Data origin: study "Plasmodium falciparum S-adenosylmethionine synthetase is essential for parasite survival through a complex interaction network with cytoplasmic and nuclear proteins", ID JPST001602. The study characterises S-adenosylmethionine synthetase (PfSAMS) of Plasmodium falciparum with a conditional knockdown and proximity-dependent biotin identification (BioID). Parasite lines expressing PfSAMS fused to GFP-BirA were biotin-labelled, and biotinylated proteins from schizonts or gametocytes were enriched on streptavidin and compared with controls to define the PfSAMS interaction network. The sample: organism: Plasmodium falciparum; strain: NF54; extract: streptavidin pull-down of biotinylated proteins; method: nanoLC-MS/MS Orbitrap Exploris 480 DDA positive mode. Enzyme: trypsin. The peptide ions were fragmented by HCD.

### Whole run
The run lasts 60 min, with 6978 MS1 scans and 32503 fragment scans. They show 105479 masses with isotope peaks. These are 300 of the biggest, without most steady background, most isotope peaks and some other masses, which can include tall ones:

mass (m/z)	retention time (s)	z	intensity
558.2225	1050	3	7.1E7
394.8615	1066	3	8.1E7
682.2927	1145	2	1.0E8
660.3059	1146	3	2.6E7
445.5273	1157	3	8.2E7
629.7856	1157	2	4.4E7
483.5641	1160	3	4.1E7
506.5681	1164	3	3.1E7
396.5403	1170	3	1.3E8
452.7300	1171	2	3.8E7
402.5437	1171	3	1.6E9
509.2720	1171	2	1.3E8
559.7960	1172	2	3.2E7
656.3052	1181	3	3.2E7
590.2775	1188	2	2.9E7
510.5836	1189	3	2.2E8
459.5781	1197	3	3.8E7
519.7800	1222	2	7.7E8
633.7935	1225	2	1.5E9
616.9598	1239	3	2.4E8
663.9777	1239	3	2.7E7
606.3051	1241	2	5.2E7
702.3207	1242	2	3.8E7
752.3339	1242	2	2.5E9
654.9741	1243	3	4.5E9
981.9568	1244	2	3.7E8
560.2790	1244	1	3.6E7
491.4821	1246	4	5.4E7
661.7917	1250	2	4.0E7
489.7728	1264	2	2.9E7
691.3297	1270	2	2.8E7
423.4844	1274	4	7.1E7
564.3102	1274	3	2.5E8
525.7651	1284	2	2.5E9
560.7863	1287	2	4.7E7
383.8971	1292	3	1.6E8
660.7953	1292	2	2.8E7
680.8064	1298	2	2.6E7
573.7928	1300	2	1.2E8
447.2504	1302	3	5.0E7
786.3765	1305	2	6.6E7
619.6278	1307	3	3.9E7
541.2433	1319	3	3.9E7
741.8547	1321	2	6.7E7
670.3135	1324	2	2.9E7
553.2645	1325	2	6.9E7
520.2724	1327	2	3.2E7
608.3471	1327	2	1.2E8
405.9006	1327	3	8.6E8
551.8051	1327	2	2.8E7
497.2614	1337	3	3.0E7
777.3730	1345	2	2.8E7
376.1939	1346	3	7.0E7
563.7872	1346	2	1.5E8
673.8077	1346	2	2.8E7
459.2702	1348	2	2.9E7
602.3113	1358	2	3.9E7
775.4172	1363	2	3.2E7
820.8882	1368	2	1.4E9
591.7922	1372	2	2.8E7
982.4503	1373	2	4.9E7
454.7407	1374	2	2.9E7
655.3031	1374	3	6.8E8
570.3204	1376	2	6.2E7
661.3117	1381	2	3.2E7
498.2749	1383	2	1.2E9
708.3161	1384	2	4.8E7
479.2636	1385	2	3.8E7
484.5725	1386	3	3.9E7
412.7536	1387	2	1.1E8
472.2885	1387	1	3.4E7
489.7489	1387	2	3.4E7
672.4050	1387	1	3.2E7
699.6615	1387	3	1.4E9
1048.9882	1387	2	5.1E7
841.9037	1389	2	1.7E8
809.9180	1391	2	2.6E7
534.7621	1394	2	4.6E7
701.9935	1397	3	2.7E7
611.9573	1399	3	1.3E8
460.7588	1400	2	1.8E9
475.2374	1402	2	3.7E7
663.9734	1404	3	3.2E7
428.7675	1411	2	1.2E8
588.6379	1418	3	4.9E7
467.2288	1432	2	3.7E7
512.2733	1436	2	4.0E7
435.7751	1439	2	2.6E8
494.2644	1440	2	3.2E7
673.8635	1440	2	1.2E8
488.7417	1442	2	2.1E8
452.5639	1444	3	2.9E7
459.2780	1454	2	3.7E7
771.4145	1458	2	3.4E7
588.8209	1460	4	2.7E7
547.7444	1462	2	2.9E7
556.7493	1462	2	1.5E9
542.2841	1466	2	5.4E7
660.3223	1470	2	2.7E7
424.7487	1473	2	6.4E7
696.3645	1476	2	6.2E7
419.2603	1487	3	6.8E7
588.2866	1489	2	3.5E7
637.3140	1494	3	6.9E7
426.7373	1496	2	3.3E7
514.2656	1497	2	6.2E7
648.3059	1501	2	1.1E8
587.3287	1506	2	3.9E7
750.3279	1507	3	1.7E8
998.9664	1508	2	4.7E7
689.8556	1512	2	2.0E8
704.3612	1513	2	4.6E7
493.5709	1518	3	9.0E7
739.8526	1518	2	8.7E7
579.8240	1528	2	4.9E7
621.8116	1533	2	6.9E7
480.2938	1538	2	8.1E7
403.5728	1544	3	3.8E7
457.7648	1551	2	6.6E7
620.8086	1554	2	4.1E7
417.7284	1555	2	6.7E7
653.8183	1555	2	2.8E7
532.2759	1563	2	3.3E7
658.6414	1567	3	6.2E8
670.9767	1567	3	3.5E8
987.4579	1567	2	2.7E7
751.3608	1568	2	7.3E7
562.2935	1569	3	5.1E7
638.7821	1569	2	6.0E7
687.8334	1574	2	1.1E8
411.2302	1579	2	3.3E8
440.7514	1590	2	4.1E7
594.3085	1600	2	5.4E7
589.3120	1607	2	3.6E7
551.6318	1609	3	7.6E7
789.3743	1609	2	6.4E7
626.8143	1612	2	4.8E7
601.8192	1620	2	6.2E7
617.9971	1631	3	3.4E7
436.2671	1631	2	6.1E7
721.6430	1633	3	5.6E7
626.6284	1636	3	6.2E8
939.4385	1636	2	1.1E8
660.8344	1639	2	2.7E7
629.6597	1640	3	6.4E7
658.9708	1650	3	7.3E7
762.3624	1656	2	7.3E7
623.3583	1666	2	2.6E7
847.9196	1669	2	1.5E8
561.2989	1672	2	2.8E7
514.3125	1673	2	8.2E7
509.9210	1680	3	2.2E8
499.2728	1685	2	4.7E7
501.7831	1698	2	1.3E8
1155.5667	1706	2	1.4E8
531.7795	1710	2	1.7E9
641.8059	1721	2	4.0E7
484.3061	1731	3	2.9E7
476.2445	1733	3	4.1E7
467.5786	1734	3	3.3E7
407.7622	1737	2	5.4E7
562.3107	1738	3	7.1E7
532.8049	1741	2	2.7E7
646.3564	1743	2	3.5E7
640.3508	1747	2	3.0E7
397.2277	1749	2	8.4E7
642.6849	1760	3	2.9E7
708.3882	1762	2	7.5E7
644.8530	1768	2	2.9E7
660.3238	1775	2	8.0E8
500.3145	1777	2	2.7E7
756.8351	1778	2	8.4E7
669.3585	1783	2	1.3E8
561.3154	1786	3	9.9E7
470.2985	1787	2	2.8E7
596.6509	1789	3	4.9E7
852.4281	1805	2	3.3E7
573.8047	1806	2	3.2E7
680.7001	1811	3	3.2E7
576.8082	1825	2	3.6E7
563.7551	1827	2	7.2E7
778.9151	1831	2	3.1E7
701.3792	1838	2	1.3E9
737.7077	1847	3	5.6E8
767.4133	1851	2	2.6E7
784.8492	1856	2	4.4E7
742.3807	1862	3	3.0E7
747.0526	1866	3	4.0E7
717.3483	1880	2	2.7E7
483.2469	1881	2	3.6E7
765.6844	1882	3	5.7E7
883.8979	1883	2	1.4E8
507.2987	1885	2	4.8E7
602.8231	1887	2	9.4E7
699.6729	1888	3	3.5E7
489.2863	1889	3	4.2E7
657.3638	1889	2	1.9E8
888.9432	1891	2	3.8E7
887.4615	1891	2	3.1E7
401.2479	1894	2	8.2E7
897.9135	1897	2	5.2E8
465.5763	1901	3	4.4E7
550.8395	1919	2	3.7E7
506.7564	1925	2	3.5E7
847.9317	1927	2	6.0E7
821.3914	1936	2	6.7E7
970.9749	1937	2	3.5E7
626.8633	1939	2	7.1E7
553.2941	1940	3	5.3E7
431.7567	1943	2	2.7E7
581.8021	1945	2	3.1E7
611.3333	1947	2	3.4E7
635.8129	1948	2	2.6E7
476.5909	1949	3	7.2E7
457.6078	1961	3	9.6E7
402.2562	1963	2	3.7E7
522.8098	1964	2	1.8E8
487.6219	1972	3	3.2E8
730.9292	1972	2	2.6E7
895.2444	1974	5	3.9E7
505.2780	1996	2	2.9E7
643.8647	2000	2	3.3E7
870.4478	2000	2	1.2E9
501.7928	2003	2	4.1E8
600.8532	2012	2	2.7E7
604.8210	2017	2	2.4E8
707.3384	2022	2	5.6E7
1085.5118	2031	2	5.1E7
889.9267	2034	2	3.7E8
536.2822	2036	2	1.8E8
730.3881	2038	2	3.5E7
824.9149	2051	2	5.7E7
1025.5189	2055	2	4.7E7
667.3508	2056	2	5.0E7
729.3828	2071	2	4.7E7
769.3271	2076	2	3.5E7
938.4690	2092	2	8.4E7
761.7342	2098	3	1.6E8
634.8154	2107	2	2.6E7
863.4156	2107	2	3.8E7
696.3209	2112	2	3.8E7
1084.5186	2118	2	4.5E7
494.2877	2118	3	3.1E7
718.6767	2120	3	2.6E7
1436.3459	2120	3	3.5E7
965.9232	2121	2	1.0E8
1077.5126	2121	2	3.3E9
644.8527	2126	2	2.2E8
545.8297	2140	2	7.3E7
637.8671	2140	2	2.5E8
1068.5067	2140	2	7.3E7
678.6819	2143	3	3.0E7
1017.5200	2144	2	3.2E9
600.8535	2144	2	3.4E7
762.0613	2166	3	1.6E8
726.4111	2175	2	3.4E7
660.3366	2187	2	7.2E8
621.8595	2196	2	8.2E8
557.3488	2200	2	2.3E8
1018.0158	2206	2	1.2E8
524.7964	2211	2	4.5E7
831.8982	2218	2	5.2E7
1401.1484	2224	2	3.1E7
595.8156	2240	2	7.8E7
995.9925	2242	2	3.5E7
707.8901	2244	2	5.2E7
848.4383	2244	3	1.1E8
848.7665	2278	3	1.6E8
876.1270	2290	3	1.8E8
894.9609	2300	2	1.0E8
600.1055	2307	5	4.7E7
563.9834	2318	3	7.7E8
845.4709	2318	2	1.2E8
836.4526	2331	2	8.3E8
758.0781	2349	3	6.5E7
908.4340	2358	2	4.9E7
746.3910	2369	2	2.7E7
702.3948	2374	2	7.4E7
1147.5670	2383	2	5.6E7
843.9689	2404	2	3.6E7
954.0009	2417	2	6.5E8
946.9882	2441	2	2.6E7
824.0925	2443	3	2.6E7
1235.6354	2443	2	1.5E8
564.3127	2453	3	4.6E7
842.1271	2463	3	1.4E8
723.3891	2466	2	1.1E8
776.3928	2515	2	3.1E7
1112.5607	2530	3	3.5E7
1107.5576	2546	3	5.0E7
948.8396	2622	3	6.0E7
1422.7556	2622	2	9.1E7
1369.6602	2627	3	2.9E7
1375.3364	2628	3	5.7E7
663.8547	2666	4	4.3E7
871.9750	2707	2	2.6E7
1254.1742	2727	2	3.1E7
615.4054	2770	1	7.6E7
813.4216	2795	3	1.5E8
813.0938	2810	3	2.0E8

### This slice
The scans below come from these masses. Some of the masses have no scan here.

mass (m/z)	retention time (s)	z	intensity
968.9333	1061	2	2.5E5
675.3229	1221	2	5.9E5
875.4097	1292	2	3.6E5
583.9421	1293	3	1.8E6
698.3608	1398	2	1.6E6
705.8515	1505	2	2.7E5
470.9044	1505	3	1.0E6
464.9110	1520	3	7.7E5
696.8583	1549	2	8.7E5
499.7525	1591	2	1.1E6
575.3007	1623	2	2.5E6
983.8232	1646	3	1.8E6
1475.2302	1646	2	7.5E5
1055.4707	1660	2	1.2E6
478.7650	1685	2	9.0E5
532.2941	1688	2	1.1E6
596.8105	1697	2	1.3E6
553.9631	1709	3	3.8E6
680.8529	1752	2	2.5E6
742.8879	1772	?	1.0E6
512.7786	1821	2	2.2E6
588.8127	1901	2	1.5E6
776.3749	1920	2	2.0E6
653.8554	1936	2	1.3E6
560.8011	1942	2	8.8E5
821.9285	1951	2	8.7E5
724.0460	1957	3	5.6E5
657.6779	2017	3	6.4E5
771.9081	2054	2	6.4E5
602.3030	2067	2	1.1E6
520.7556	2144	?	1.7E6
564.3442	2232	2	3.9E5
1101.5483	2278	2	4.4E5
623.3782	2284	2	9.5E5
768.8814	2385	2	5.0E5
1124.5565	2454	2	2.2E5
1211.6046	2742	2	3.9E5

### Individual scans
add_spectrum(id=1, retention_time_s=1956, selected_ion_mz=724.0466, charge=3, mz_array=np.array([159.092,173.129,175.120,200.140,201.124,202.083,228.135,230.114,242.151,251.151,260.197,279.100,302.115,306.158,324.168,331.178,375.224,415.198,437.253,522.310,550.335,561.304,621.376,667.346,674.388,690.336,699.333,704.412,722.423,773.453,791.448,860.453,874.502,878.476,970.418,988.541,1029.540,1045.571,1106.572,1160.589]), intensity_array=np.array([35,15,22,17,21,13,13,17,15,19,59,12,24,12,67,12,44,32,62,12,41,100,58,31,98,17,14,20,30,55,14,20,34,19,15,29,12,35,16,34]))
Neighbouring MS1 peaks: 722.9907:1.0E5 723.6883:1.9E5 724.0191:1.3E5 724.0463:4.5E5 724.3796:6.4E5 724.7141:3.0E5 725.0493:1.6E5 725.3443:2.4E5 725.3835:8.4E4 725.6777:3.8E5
Call: VSHILATSSNN[Deamidated]GNTVIWDLK
Match probability: 95%
Annotation:
561.304 → y4
674.388 → y5
324.168 → b3
437.253 → b4
260.197 → y2
621.376 → b6
773.453 → y6
375.224 → y3
550.335 → b5
159.092 → immonium W
1045.571 → y9
874.502 → y7
1160.589 → y10
415.198 → IWD internal
722.423 → b7
988.541 → y8
302.115 → WD internal
201.124 → TV internal
704.412 → b7-H2O
878.476 → b9-H2O
251.151 → HI internal
690.336 → b14-H2O^2+
173.129 → TV-CO internal
791.448 → b8-H2O
699.333 → b14^2+
202.083 → SN internal
306.158 → b3-H2O

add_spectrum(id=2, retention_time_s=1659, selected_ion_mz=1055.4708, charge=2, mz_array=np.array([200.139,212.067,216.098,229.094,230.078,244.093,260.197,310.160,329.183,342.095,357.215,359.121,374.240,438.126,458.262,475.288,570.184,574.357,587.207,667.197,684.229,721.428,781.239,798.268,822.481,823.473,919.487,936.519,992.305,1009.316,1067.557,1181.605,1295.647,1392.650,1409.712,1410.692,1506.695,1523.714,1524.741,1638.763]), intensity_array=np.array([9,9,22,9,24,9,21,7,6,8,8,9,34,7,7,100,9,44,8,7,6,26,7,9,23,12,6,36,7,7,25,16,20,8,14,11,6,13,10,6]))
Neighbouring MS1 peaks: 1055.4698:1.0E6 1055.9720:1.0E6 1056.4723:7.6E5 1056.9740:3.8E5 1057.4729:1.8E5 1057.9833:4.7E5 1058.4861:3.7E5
Call: DNENNNNNNMNTFVTNIK
Match probability: 99%
Annotation:
475.288 → y4
574.357 → y5
936.519 → y8
374.240 → y3
721.428 → y6
1067.557 → y9
230.078 → b2
822.481 → y7
216.098 → NT internal
260.197 → y2
1295.647 → y11
1181.605 → y10
1523.714 → y13
798.268 → b7-NH3
244.093 → NE internal
570.184 → b5-NH3
229.094 → NN internal
212.067 → b2-H2O
359.121 → b3
1392.650 → y12-NH3
587.207 → b5
357.215 → y3-NH3
342.095 → b3-NH3
458.262 → y4-NH3
919.487 → y8-NH3
684.229 → b6-NH3
329.183 → TNI internal
1506.695 → y13-NH3

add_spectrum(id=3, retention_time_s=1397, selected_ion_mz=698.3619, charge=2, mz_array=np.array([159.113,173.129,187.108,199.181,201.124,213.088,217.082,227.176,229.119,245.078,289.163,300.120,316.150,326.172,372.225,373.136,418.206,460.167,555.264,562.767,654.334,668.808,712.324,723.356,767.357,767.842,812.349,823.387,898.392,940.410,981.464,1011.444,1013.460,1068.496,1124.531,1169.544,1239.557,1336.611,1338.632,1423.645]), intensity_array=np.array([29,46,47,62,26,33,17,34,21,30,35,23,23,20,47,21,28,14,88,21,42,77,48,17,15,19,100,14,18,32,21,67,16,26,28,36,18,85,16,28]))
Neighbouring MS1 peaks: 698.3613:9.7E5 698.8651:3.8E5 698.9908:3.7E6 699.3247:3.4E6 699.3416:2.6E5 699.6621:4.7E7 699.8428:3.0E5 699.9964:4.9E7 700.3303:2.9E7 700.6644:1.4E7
Call: LDNVRKDHENR
Match probability: 65%
Other contenders: other [35%]
Annotation:
555.264 → y4
289.163 → y2
418.206 → y3
201.124 → a2
229.119 → b2

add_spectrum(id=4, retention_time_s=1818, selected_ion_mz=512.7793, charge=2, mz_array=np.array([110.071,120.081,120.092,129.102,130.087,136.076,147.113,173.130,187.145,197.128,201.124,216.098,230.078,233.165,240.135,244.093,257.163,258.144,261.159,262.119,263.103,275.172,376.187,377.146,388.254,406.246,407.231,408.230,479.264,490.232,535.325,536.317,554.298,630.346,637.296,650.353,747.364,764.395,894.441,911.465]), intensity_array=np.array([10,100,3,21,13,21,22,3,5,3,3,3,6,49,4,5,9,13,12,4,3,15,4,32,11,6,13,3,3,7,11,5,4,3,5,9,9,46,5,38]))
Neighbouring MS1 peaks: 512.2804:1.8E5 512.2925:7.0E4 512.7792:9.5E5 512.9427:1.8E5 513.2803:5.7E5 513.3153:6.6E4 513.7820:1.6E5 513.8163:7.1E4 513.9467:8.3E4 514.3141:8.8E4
Call: IFNDFLQK
Match probability: 99%
Annotation:
120.081 → immonium F
233.165 → a2
764.395 → y6
911.465 → y7
377.146 → FND internal
147.113 → y1
129.102 → y1-H2O
275.172 → y2
258.144 → y2-NH3
130.087 → y1-NH3
261.159 → b2
388.254 → y3
535.325 → y4
747.364 → y6-NH3
650.353 → y5
257.163 → y2-H2O
490.232 → b4
230.078 → ND internal
637.296 → b5
894.441 → y7-NH3
262.119 → FN internal
376.187 → DFL internal
263.103 → DF internal

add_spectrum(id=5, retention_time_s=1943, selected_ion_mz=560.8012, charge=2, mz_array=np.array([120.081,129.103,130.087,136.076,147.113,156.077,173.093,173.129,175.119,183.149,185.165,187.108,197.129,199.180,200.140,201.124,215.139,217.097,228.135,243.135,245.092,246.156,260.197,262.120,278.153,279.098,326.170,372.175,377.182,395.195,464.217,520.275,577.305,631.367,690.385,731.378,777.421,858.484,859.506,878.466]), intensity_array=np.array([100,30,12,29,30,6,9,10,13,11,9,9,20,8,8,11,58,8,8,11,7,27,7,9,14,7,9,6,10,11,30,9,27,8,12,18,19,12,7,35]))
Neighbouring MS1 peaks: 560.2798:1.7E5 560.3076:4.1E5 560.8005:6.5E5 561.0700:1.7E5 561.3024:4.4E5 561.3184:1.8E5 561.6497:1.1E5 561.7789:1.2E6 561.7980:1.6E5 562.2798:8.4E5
Call: EITSLLGEMK
Match probability: 99%
Annotation:
215.139 → a2
878.466 → y8
147.113 → y1
464.217 → y4
129.103 → y1-H2O
577.305 → y5
777.421 → y7
278.153 → y2
690.385 → y6
130.087 → y1-NH3
243.135 → b2
326.170 → b3-H2O

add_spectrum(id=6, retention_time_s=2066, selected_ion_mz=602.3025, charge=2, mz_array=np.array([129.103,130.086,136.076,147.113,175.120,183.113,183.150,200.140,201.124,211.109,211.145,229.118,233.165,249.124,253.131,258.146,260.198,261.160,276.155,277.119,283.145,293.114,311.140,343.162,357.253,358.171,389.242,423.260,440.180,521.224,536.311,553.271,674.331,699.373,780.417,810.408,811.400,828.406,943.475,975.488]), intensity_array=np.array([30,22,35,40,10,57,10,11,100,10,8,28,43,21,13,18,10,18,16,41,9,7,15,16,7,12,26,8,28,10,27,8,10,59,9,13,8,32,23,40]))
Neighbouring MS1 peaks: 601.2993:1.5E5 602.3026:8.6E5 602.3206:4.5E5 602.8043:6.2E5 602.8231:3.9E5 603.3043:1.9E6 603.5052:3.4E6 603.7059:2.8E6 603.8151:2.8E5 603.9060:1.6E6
Call: EVFEYFLEK
Match probability: 99%
Annotation:
201.124 → a2
699.373 → y5
233.165 → FL-CO internal
277.119 → FE internal
975.488 → y7
147.113 → y1
136.076 → immonium Y
828.406 → y6
129.103 → y1-H2O
229.118 → b2
440.180 → FEY internal
536.311 → y4
389.242 → y3
130.086 → y1-NH3
249.124 → FE-CO internal
261.160 → FL internal
258.146 → y2-H2O
276.155 → y2
311.140 → YF internal
810.408 → y6-H2O
358.171 → b3-H2O
211.109 → b2-H2O
283.145 → YF-CO internal
553.271 → EYFL internal
811.400 → y6-NH3
293.114 → EY internal

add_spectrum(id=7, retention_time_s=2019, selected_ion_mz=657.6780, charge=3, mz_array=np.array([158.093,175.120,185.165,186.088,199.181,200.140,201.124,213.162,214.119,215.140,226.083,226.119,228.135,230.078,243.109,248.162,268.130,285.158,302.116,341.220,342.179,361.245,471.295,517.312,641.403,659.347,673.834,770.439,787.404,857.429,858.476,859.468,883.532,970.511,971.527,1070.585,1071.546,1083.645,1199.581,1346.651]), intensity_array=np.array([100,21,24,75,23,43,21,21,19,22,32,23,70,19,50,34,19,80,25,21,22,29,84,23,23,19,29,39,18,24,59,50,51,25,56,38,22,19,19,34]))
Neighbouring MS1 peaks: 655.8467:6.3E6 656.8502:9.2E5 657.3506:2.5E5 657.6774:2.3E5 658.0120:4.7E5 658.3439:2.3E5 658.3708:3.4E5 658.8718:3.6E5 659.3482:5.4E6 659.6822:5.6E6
Call: NAVINIFQNDHNMVLTK
Match probability: 99%
Annotation:
158.093 → a2
285.158 → b3
186.088 → b2
248.162 → y2
1346.651 → y11
361.245 → y3
673.834 → y11^2+
1071.546 → y9
341.220 → INI internal
268.130 → b3-NH3
1199.581 → y10
787.404 → y13^2+
Probably mixed in: MTSILEAVPQVK [z=2] - y4 471.295, y6 641.403, y8 883.532, y10 1083.645

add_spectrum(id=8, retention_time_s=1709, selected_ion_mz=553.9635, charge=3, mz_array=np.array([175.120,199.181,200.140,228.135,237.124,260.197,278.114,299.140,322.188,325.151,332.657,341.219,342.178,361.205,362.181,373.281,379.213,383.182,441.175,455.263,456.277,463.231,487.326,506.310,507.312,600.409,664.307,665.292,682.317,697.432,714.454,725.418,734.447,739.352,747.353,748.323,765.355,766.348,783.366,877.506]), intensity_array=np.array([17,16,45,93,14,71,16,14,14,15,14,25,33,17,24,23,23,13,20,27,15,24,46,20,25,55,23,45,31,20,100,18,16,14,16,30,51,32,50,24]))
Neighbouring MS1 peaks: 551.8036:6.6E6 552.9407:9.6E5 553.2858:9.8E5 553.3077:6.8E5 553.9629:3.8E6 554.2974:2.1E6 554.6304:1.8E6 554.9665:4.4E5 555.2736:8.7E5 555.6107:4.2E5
Call: QIHTSDTYNLNILK
Match probability: 99%
Annotation:
714.454 → y6
228.135 → NL internal
260.197 → y2
600.409 → y5
765.355 → b7-H2O
783.366 → b7
487.326 → y4
200.140 → NL-CO internal
665.292 → b6-NH3
342.178 → NLN internal
682.317 → b6
455.263 → NLNI internal
341.219 → LNI internal
362.181 → b3-NH3
463.231 → b4-NH3
664.307 → b6-H2O
373.281 → y3
379.213 → b3
697.432 → y6-NH3
441.175 → HTSD internal
278.114 → YN internal
332.657 → b6-H2O^2+
383.182 → b7-H2O^2+

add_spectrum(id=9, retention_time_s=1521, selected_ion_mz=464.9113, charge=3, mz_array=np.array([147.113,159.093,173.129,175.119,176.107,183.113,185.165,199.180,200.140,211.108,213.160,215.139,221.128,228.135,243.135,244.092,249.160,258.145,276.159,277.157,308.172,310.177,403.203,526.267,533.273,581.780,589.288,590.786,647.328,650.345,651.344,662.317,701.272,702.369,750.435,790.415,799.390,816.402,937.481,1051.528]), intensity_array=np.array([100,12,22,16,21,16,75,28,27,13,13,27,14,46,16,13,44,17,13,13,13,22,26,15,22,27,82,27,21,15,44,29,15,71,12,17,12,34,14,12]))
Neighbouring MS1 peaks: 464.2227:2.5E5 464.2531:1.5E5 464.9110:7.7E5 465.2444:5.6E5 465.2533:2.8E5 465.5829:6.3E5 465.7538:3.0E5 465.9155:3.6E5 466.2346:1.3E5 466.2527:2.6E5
Call: VIENFKEWAEK
Match probability: 99%
Annotation:
147.113 → y1
185.165 → a2
662.317 → y5
581.780 → y9-H2O^2+
590.786 → y9^2+
533.273 → y4
647.328 → y10^2+
258.145 → y2-H2O
790.415 → y6
526.267 → y8^2+
937.481 → y7
213.160 → b2
276.159 → y2
1051.528 → y8
159.093 → immonium W

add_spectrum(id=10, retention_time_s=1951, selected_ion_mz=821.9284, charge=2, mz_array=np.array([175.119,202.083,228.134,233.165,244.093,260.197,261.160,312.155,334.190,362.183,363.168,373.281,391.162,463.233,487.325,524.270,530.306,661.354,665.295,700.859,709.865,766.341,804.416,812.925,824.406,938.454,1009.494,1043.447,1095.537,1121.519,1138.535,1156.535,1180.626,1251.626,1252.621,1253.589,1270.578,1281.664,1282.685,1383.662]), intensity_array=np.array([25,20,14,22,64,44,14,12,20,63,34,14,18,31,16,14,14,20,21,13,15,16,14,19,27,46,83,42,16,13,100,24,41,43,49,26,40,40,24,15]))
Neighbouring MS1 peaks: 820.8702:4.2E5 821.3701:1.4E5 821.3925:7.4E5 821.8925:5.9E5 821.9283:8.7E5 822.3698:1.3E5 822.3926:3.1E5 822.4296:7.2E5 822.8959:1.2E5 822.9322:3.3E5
Against scan 8, this peptide measures about 17.03 Da lighter. Shared peaks include scan 8's y2, y3 and y4. Shifted by that mass: scan 8's b3 to 362.183, b6 to 665.295, b7 to 766.341.
Call: [Gln->pyro-Glu]-QIHTSDTYNLNILK
Match probability: 99%
Annotation:
1138.535 → b10-H2O
362.183 → b3
260.197 → y2
1043.447 → b9
1180.626 → y10
1281.664 → y11
1270.578 → b11
463.233 → b4
1156.535 → b10
665.295 → b6
334.190 → a3
812.925 → p-H2O^2+
766.341 → b7
487.325 → y4
1383.662 → b12
709.865 → y12^2+
228.134 → NL internal
373.281 → y3
700.859 → y12-H2O^2+
Probably mixed in: AGDFLEANYMNLQR [z=2] - y1 175.119, b3 244.093, b4 391.162, y4 530.306, y6 824.406, y7 938.454, y8 1009.494, y10 1251.626

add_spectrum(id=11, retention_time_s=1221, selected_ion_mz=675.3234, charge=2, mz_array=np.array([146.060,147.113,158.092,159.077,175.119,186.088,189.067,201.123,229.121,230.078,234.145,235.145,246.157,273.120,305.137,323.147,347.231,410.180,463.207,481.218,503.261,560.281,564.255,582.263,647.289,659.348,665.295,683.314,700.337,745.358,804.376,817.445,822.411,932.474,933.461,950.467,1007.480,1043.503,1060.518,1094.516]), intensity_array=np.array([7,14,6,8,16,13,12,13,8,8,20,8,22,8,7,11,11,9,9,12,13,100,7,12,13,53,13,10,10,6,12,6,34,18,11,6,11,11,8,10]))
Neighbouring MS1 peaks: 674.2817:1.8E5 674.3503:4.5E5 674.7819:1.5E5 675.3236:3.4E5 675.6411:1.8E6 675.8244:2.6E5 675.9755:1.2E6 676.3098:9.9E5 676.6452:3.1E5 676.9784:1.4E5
Call: TGMQDENNIISK
Match probability: 99%
Annotation:
234.145 → y2
932.474 → y8
147.113 → y1
1043.503 → y9-NH3
347.231 → y3
159.077 → b2
817.445 → y7

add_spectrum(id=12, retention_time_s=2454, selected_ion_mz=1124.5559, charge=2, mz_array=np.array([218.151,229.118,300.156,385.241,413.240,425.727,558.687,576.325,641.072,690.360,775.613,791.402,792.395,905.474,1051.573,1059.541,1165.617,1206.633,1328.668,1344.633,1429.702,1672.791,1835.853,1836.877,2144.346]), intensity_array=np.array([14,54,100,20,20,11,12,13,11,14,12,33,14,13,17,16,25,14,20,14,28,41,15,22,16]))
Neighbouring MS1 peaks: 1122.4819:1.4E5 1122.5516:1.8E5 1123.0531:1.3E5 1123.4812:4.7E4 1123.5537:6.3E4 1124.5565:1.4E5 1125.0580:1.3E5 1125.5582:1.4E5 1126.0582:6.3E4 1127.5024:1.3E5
Call: VEAIYDQTYNFLTNMNLAK
Match probability: 99%
Annotation:
300.156 → b3
229.118 → b2
1672.791 → b14
791.402 → y7
1429.702 → y12
1165.617 → y10
413.240 → b4
1328.668 → y11
1051.573 → y9
1835.853 → y15
690.360 → y6
218.151 → y2
1344.633 → b11
576.325 → y5

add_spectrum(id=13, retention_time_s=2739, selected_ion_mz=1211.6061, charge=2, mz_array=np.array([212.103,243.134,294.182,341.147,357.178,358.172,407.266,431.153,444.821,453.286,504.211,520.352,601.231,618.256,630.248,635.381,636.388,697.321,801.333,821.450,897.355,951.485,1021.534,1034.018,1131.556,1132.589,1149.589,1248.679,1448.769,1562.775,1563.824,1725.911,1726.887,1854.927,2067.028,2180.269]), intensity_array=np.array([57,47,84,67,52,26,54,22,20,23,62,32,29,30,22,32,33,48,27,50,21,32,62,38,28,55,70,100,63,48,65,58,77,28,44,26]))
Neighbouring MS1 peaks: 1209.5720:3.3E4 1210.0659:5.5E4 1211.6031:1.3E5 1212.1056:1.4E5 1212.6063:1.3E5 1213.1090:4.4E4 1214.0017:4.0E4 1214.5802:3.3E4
Call: IENPNEYNSIVQAEWDIIFK
Match probability: 99%
Annotation:
1248.679 → y10
294.182 → y2
1149.589 → y9
341.147 → ENP internal
1448.769 → y12
504.211 → PNEY internal
1021.534 → y8
1725.911 → y14
212.103 → NP internal
1132.589 → y9-NH3
407.266 → y3
357.178 → b3
821.450 → y6
697.321 → b6
243.134 → b2
635.381 → y5
520.352 → y4
618.256 → PNEYN internal
1854.927 → y15

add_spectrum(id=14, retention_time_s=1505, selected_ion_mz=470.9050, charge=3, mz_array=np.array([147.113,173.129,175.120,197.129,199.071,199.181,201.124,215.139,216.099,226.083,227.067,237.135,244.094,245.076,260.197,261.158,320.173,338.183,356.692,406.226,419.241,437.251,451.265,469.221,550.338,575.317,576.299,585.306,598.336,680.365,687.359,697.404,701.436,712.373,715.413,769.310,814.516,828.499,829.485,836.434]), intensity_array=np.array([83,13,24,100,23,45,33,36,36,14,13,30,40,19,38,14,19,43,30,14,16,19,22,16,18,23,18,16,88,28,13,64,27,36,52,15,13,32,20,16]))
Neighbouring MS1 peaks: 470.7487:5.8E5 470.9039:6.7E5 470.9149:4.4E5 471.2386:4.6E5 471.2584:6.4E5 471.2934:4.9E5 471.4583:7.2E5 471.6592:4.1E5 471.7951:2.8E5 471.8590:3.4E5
Call: NDNTHNLNDLLK
Match probability: 90%
Annotation:
147.113 → y1
260.197 → y2
829.485 → y7
Probably mixed in: VHTVLISTQHAEDIKYEQLK [z=5] - b2 237.135, b3 338.183, b4 437.251, b5 550.338, y5 680.365

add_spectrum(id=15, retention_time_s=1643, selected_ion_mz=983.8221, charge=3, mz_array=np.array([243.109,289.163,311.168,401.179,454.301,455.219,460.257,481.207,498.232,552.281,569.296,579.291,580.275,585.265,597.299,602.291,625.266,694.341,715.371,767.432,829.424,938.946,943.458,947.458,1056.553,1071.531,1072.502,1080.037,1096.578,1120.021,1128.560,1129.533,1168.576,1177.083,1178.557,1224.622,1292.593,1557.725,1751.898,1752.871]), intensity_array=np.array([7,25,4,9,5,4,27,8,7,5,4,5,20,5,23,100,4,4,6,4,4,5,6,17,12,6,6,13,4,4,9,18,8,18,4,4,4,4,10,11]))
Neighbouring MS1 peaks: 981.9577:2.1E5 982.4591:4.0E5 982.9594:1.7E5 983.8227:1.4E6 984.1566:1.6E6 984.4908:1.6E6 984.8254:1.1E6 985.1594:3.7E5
Call: GTQNPVPPPPAPPLTNNQGENNIPTDNR
Match probability: 90%
Annotation:
602.291 → y5
460.257 → PPPPA internal
289.163 → y2
597.299 → b6
580.275 → b6-NH3
1129.533 → y10
1177.083 → y22^2+
947.458 → y17^2+
1080.037 → y20^2+
1056.553 → b11
401.179 → b4
1128.560 → y21^2+
1168.576 → y22-NH3^2+
481.207 → b5-NH3
498.232 → b5
243.109 → QN internal
943.458 → y8
715.371 → y6
1072.502 → y9
1071.531 → y20-NH3^2+
585.265 → y5-NH3
579.291 → b6-H2O
938.946 → y17-NH3^2+
829.424 → y7
694.341 → b7

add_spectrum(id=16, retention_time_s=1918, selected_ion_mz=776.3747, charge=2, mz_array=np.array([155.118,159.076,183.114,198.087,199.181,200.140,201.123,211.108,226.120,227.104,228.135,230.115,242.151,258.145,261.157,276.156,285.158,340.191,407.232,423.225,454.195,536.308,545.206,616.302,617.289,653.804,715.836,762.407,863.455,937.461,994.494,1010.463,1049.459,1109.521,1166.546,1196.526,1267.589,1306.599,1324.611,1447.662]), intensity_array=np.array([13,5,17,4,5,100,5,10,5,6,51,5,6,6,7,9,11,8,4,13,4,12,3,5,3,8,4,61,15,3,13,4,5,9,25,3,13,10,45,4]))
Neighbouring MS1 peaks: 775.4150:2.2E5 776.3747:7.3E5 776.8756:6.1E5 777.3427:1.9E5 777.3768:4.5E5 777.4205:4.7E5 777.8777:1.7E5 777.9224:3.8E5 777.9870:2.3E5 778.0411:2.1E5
Call: NLGTGDMTPELFEK
Match probability: 99%
Annotation:
200.140 → a2
762.407 → y6
228.135 → b2
1324.611 → y12
1166.546 → y10
863.455 → y7
423.225 → y3
994.494 → y8
1267.589 → y11
536.308 → y4
285.158 → b3
211.108 → b2-NH3
1306.599 → y12-H2O
1109.521 → y9
276.156 → y2
653.804 → y12-H2O^2+
258.145 → y2-H2O
227.104 → PE internal
616.302 → PELFE internal
159.076 → GT internal

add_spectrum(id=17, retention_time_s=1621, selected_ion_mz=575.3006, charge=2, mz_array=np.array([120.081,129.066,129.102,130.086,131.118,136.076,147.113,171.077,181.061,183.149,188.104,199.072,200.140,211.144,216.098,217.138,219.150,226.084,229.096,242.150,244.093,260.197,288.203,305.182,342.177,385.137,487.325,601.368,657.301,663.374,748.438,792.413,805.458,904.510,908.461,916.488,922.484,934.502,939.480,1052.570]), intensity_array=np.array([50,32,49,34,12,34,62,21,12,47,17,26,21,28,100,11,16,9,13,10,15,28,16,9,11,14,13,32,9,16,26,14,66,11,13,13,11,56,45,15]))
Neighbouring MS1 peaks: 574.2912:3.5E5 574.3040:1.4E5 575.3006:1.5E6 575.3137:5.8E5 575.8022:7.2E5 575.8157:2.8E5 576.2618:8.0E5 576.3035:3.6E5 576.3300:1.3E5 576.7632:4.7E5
Call: TNEGFNNILK
Match probability: 99%
Annotation:
216.098 → b2
805.458 → y7
147.113 → y1
934.502 → y8
120.081 → immonium F
129.102 → y1-H2O
130.086 → y1-NH3
601.368 → y5
260.197 → y2
199.072 → b2-NH3
748.438 → y6
188.104 → a2
244.093 → NE internal
385.137 → b4-NH3
916.488 → y8-H2O
487.325 → y4
342.177 → NNI internal
226.084 → NE-H2O internal

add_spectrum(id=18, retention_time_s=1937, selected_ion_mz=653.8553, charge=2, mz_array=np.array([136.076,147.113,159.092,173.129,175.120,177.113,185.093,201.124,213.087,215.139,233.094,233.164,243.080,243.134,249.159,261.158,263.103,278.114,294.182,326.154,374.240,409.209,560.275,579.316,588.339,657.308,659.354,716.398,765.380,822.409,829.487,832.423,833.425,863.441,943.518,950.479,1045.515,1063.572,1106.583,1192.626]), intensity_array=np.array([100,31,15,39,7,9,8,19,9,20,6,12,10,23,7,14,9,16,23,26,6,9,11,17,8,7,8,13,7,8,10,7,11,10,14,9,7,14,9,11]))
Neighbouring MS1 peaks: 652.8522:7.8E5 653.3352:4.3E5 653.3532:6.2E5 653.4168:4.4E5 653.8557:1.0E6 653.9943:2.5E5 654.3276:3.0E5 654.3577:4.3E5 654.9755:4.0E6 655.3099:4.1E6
Call: SLYNIQDVLNK
Match probability: 99%
Annotation:
136.076 → immonium Y
173.129 → a2
147.113 → y1
201.124 → b2
278.114 → YN internal
943.518 → y8
261.158 → y2
716.398 → y6
829.487 → y7
1106.583 → y9
588.339 → y5
374.240 → y3

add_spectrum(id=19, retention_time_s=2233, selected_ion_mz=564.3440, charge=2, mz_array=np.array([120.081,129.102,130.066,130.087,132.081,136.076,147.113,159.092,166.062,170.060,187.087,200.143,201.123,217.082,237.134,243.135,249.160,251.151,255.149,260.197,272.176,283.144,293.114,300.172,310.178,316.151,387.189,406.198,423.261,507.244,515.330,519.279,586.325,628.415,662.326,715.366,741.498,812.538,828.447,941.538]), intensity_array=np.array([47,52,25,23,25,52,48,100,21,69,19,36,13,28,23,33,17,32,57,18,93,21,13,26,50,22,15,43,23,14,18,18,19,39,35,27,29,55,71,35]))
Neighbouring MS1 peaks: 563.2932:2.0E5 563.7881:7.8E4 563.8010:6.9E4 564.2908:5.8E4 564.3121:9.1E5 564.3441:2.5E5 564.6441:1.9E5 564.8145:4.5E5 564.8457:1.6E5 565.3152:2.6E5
Call: TDVAILLNLR
Match probability: 90%
Annotation:
812.538 → y7
628.415 → y5
741.498 → y6
217.082 → b2
316.151 → b3
515.330 → y4
387.189 → b4
Probably mixed in: WLIEYIYK [z=2] - y1 147.113, b2 300.172, y2 310.178, y3 423.261, y4 586.325, y5 715.366, y6 828.447, y7 941.538

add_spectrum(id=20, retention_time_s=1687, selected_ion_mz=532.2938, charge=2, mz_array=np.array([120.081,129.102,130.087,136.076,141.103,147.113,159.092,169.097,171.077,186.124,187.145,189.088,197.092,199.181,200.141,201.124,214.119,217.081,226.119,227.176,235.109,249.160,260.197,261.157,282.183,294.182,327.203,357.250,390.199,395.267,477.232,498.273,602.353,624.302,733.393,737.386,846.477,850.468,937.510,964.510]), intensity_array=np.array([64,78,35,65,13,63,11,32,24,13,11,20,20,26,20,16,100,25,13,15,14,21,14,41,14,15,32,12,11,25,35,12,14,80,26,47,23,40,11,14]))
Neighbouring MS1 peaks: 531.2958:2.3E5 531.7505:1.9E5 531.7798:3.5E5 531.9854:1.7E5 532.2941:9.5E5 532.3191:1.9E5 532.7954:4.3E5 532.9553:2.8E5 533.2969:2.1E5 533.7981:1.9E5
Call: VNLIFSENK
Match probability: 99%
Annotation:
214.119 → b2
624.302 → y5
129.102 → y1-H2O
120.081 → immonium F
147.113 → y1
737.386 → y6
261.157 → y2
850.468 → y7
477.232 → y4
130.087 → y1-NH3
327.203 → b3
199.181 → LI-CO internal
217.081 → SE internal
197.092 → b2-NH3
189.088 → SE-CO internal
227.176 → LI internal
235.109 → FS internal
964.510 → y8
186.124 → a2
390.199 → y3

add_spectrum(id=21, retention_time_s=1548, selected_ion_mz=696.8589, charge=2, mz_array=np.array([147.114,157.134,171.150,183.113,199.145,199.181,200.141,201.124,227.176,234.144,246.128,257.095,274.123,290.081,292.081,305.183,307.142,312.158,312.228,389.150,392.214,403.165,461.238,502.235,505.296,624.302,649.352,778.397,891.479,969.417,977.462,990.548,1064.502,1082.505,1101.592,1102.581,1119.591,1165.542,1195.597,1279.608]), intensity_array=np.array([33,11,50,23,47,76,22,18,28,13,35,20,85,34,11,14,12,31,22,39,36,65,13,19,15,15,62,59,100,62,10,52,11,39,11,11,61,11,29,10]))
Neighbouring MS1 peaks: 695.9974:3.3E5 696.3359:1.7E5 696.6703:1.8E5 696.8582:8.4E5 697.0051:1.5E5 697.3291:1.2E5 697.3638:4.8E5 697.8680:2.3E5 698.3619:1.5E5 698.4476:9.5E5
Call: LC[Carbamidomethyl]EVLEGSISASK
Match probability: 99%
Annotation:
891.479 → y9
274.123 → b2
403.165 → b3
649.352 → y7
1119.591 → y11
778.397 → y8
990.548 → y10
389.150 → C[Carbamidomethyl]EV internal
392.214 → y4
246.128 → a2
290.081 → C[Carbamidomethyl]E internal
147.114 → y1
183.113 → SI-H2O internal
502.235 → b4
201.124 → SI internal
505.296 → y5
305.183 → y3
234.144 → y2

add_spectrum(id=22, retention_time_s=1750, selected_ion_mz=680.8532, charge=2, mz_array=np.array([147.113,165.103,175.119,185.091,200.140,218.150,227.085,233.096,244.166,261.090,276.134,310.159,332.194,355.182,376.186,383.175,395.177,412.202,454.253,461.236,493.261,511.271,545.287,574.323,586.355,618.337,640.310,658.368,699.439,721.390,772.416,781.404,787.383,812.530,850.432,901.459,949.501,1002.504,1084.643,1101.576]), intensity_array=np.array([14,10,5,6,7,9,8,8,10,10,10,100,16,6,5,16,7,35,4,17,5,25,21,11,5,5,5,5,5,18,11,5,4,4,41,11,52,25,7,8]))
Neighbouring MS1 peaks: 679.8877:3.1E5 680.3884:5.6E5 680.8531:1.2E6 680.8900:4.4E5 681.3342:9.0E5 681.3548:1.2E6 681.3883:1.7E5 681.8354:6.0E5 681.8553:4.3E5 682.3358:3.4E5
Call: unidentified
Several fragments fit a peptide of similar m/z: EMVTENLPC[Carbamidomethyl]LR [z=2] - y1 175.119, b2 261.090, y4 545.287, y5 658.368, y6 772.416, y7 901.459, y8 1002.504, y9 1101.576

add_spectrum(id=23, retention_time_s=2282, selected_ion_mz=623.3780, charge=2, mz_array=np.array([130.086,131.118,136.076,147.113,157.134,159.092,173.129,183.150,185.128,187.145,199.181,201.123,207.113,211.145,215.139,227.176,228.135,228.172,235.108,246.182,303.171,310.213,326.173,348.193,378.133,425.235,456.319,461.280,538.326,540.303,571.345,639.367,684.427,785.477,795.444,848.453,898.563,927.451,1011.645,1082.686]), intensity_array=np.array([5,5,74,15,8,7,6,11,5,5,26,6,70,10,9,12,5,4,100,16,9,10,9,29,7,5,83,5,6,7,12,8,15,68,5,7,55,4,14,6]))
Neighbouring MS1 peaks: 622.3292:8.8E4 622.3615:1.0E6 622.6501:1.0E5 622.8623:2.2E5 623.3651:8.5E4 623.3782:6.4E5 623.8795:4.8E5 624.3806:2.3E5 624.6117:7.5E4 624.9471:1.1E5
Call: YAILTLDPIVK
Match probability: 99%
Annotation:
235.108 → b2
456.319 → y4
136.076 → immonium Y
207.113 → a2
785.477 → y7
898.563 → y8
348.193 → b3
199.181 → IL-CO internal
246.182 → y2
147.113 → y1
684.427 → y6
1011.645 → y9
227.176 → IL internal
571.345 → y5
183.150 → PI-CO internal
211.145 → PI internal
310.213 → PIV internal
215.139 → LT internal
326.173 → LDP internal
157.134 → AI-CO internal
1082.686 → y10
461.280 → b4
130.086 → y1-NH3
187.145 → LT-CO internal
185.128 → AI internal
228.172 → y2-H2O

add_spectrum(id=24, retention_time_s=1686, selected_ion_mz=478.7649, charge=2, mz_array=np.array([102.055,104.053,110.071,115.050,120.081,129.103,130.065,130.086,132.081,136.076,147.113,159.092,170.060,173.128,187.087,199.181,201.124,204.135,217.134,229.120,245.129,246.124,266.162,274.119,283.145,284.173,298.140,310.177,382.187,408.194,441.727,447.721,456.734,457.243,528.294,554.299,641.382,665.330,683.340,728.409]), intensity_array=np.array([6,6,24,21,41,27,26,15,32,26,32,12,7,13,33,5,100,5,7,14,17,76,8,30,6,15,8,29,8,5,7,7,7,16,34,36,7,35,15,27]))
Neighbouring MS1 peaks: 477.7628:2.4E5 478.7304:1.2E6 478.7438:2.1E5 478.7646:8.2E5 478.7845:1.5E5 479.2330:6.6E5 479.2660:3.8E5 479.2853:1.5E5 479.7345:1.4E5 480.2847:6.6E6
Call: DISLPFHK
Match probability: 99%
Annotation:
201.124 → a2
120.081 → immonium F
528.294 → y4
147.113 → y1
728.409 → y6
129.103 → y1-H2O
110.071 → immonium H
284.173 → y2
130.086 → y1-NH3
229.120 → b2
382.187 → PFH internal
298.140 → b3-H2O
266.162 → y2-H2O
641.382 → y5

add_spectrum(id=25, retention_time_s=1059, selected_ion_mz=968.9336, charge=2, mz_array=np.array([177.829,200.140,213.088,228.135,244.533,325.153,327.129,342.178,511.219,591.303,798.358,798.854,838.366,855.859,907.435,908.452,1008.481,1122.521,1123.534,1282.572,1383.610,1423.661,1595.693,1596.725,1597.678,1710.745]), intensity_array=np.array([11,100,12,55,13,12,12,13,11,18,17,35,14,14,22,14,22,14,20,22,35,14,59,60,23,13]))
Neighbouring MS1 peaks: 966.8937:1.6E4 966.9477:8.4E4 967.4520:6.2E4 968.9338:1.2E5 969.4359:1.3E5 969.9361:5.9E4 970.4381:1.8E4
Call: NINPDTC[Carbamidomethyl]NTSTQTDEVK
Match probability: 99%
Annotation:
200.140 → a2
1595.693 → y14
228.135 → b2
1383.610 → y12
907.435 → y8
1282.572 → y11
1008.481 → y9
591.303 → y5
798.358 → y14^2+
1122.521 → y10
342.178 → b3
213.088 → PD internal
327.129 → NPD internal
325.153 → b3-NH3

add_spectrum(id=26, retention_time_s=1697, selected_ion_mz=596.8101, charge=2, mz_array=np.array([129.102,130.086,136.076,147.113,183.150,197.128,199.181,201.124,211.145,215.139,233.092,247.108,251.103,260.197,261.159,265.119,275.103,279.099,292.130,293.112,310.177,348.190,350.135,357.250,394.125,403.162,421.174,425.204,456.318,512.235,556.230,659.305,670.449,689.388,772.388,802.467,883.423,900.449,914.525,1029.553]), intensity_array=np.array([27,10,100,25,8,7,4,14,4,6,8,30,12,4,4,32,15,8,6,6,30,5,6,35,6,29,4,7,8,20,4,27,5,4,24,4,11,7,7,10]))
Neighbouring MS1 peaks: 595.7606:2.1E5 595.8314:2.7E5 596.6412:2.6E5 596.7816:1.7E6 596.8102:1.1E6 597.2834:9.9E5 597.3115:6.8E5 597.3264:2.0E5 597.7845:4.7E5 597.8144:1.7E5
Call: YDDETIVPLK
Match probability: 99%
Annotation:
136.076 → immonium Y
357.250 → y3
129.102 → y1-H2O
147.113 → y1
251.103 → a2
130.086 → y1-NH3
1029.553 → y9
279.099 → b2
456.318 → y4
914.525 → y8
394.125 → b3
670.449 → y6
260.197 → y2
Probably mixed in: EYQLFSDYK [z=2] - b2 293.112, y2 310.177, b3 421.174, y3 425.204, y4 512.235, y5 659.305, y6 772.388, y7 900.449

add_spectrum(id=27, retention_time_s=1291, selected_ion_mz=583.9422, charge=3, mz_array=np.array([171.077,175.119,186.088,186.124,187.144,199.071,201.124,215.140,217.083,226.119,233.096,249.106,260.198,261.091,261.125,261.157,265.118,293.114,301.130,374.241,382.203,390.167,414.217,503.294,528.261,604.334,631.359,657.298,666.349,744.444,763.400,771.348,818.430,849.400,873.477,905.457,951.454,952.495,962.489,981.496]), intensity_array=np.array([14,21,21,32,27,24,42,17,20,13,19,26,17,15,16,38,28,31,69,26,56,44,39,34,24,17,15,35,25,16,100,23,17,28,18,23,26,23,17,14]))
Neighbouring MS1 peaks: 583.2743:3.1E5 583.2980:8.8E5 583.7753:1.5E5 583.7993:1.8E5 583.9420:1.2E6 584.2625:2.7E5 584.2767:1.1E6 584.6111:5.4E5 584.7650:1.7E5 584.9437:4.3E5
Call: YHINENTDPYEINK
Match probability: 99%
Annotation:
763.400 → y6
301.130 → b2
382.203 → y6^2+
390.167 → PYE internal
414.217 → b3
261.157 → y2
657.298 → b5
374.241 → y3
666.349 → y5
528.261 → b4
771.348 → b6

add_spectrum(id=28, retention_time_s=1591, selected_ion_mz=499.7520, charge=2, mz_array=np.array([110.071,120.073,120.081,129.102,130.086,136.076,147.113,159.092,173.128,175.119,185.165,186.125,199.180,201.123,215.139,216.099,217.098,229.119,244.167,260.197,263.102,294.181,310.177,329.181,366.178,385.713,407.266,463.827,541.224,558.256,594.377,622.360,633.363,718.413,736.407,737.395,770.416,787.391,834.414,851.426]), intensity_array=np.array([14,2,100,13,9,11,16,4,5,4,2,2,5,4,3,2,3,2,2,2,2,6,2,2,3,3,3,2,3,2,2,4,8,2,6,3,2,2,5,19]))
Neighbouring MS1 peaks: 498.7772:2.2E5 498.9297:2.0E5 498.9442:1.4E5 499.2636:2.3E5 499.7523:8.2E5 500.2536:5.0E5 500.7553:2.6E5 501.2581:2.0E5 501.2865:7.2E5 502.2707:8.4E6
Call: FN[Deamidated]NTNLFK
Match probability: 98%
Annotation:
120.081 → immonium F
851.426 → y7
147.113 → y1
129.102 → y1-H2O
130.086 → y1-NH3
294.181 → y2
736.407 → y6
622.360 → y5
407.266 → y3
216.099 → NT internal
263.102 → b2
329.181 → TNL internal

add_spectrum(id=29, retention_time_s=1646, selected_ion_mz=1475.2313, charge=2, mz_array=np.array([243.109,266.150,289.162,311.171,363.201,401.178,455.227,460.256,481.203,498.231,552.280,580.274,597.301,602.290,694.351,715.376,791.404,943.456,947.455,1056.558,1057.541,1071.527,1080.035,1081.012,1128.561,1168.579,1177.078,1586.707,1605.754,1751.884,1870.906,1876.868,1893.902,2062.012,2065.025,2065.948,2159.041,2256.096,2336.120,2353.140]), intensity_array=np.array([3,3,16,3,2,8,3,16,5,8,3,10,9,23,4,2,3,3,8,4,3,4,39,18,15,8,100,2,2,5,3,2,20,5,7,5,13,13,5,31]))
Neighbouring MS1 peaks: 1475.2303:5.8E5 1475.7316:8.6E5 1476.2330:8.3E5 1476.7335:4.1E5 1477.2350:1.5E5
The same neutral mass as scan 15, at another charge and at about the same time. Shared peaks include that scan's y2, y5, y6, y8, y17^2+, y20^2+, y21^2+ and y22^2+.
Call: GTQNPVPPPPAPPLTNNQGENNIPTDNR
Match probability: 90%
Annotation:
1177.078 → y22^2+
1080.035 → y20^2+
2353.140 → y22
602.290 → y5
1893.902 → y17
460.256 → PPPPA internal
289.162 → y2
1128.561 → y21^2+
2159.041 → y20
2256.096 → y21
580.274 → b6-NH3
597.301 → b6
1168.579 → y22-NH3^2+
401.178 → b4
498.231 → b5
947.455 → y17^2+
481.203 → b5-NH3
2336.120 → y22-NH3
2062.012 → y19
1056.558 → b11
694.351 → b7
1071.527 → y20-NH3^2+
943.456 → y8
311.171 → NPV internal
791.404 → b8
243.109 → QN internal
266.150 → PPA internal
715.376 → y6
1876.868 → y17-NH3
1586.707 → y14
363.201 → PPPA internal

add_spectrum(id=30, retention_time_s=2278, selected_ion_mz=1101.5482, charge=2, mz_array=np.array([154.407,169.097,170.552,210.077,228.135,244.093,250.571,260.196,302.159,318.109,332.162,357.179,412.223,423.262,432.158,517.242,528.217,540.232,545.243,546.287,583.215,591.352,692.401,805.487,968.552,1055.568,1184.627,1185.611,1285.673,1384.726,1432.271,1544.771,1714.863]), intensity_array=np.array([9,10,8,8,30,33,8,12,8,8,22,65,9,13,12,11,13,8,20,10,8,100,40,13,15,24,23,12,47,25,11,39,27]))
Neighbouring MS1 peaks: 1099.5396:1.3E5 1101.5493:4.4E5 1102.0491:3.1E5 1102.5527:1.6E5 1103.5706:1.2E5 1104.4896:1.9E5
Call: INEMGLC[Carbamidomethyl]VTESYLTPAYIK
Match probability: 99%
Annotation:
591.352 → y5
357.179 → b3
1285.673 → y11
692.401 → y6
1544.771 → y13
244.093 → NE internal
228.135 → b2
1714.863 → y15
1384.726 → y12
1055.568 → y9
1184.627 → y10
332.162 → PAY internal
545.243 → b5
968.552 → y8
423.262 → y3
805.487 → y7
528.217 → b5-NH3
260.196 → y2
432.158 → NEMG internal
517.242 → a5
169.097 → PA internal

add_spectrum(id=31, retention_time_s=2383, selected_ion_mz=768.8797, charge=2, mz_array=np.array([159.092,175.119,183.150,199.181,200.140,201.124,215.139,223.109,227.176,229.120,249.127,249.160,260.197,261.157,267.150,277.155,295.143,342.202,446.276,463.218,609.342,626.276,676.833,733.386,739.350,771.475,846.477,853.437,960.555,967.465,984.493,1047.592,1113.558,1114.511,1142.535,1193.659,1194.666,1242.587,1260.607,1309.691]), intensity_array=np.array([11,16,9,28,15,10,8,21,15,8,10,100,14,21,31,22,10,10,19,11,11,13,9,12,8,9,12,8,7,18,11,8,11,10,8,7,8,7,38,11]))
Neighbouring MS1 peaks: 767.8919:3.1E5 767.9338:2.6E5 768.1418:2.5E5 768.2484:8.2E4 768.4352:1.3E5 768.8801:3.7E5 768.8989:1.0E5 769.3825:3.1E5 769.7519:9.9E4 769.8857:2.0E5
Call: YIFENNFYWLK
Match probability: 99%
Annotation:
249.160 → a2
1260.607 → y9
277.155 → b2
446.276 → y3
967.465 → y7-NH3
260.197 → y2
609.342 → y4
984.493 → y7
159.092 → immonium W
853.437 → y6-NH3
1242.587 → y9-H2O

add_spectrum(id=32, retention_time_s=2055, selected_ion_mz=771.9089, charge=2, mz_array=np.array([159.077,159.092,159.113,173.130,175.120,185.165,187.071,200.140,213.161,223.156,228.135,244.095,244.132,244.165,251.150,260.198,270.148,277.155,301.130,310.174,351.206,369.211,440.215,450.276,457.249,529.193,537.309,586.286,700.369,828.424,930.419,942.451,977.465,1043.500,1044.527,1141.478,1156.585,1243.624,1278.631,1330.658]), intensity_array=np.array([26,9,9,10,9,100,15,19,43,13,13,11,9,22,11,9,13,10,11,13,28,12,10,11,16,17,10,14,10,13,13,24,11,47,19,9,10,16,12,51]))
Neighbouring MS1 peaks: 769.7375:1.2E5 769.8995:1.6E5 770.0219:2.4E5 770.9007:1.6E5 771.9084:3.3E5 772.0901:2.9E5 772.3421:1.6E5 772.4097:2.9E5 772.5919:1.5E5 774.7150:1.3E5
Call: VLSSLTNEIEFYK
Match probability: 99%
Annotation:
185.165 → a2
1330.658 → y11
1043.500 → y8
213.161 → b2
942.451 → y7
457.249 → y3
1243.624 → y10
586.286 → y4
310.174 → y2
828.424 → y6
369.211 → b4-H2O
244.095 → NE internal
1156.585 → y9
440.215 → y3-NH3

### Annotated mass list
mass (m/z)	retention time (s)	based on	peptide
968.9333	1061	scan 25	NINPDTC[Carbamidomethyl]NTSTQTDEVK
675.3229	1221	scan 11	TGMQDENNIISK
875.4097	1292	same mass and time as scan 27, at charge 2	YHINENTDPYEINK
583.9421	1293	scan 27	YHINENTDPYEINK
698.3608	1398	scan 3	LDNVRKDHENR (uncertain)
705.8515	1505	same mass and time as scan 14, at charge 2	NDNTHNLNDLLK
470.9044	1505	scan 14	NDNTHNLNDLLK
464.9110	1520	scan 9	VIENFKEWAEK
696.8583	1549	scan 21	LC[Carbamidomethyl]EVLEGSISASK
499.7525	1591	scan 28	FN[Deamidated]NTNLFK
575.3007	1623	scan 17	TNEGFNNILK
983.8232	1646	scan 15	GTQNPVPPPPAPPLTNNQGENNIPTDNR
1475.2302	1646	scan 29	GTQNPVPPPPAPPLTNNQGENNIPTDNR
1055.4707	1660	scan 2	DNENNNNNNMNTFVTNIK
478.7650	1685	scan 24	DISLPFHK
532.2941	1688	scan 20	VNLIFSENK
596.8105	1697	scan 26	YDDETIVPLK
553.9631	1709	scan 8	QIHTSDTYNLNILK
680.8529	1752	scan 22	unlabelled
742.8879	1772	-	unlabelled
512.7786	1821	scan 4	IFNDFLQK
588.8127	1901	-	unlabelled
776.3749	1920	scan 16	NLGTGDMTPELFEK
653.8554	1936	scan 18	SLYNIQDVLNK
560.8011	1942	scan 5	EITSLLGEMK
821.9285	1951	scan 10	[Gln->pyro-Glu]-QIHTSDTYNLNILK
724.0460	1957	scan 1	VSHILATSSNN[Deamidated]GNTVIWDLK
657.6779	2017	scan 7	NAVINIFQNDHNMVLTK
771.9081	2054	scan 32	VLSSLTNEIEFYK
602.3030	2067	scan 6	EVFEYFLEK
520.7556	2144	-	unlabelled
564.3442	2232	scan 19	TDVAILLNLR
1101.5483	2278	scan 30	INEMGLC[Carbamidomethyl]VTESYLTPAYIK
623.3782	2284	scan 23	YAILTLDPIVK
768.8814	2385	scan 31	YIFENNFYWLK
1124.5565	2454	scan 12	VEAIYDQTYNFLTNMNLAK
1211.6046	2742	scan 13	IENPNEYNSIVQAEWDIIFK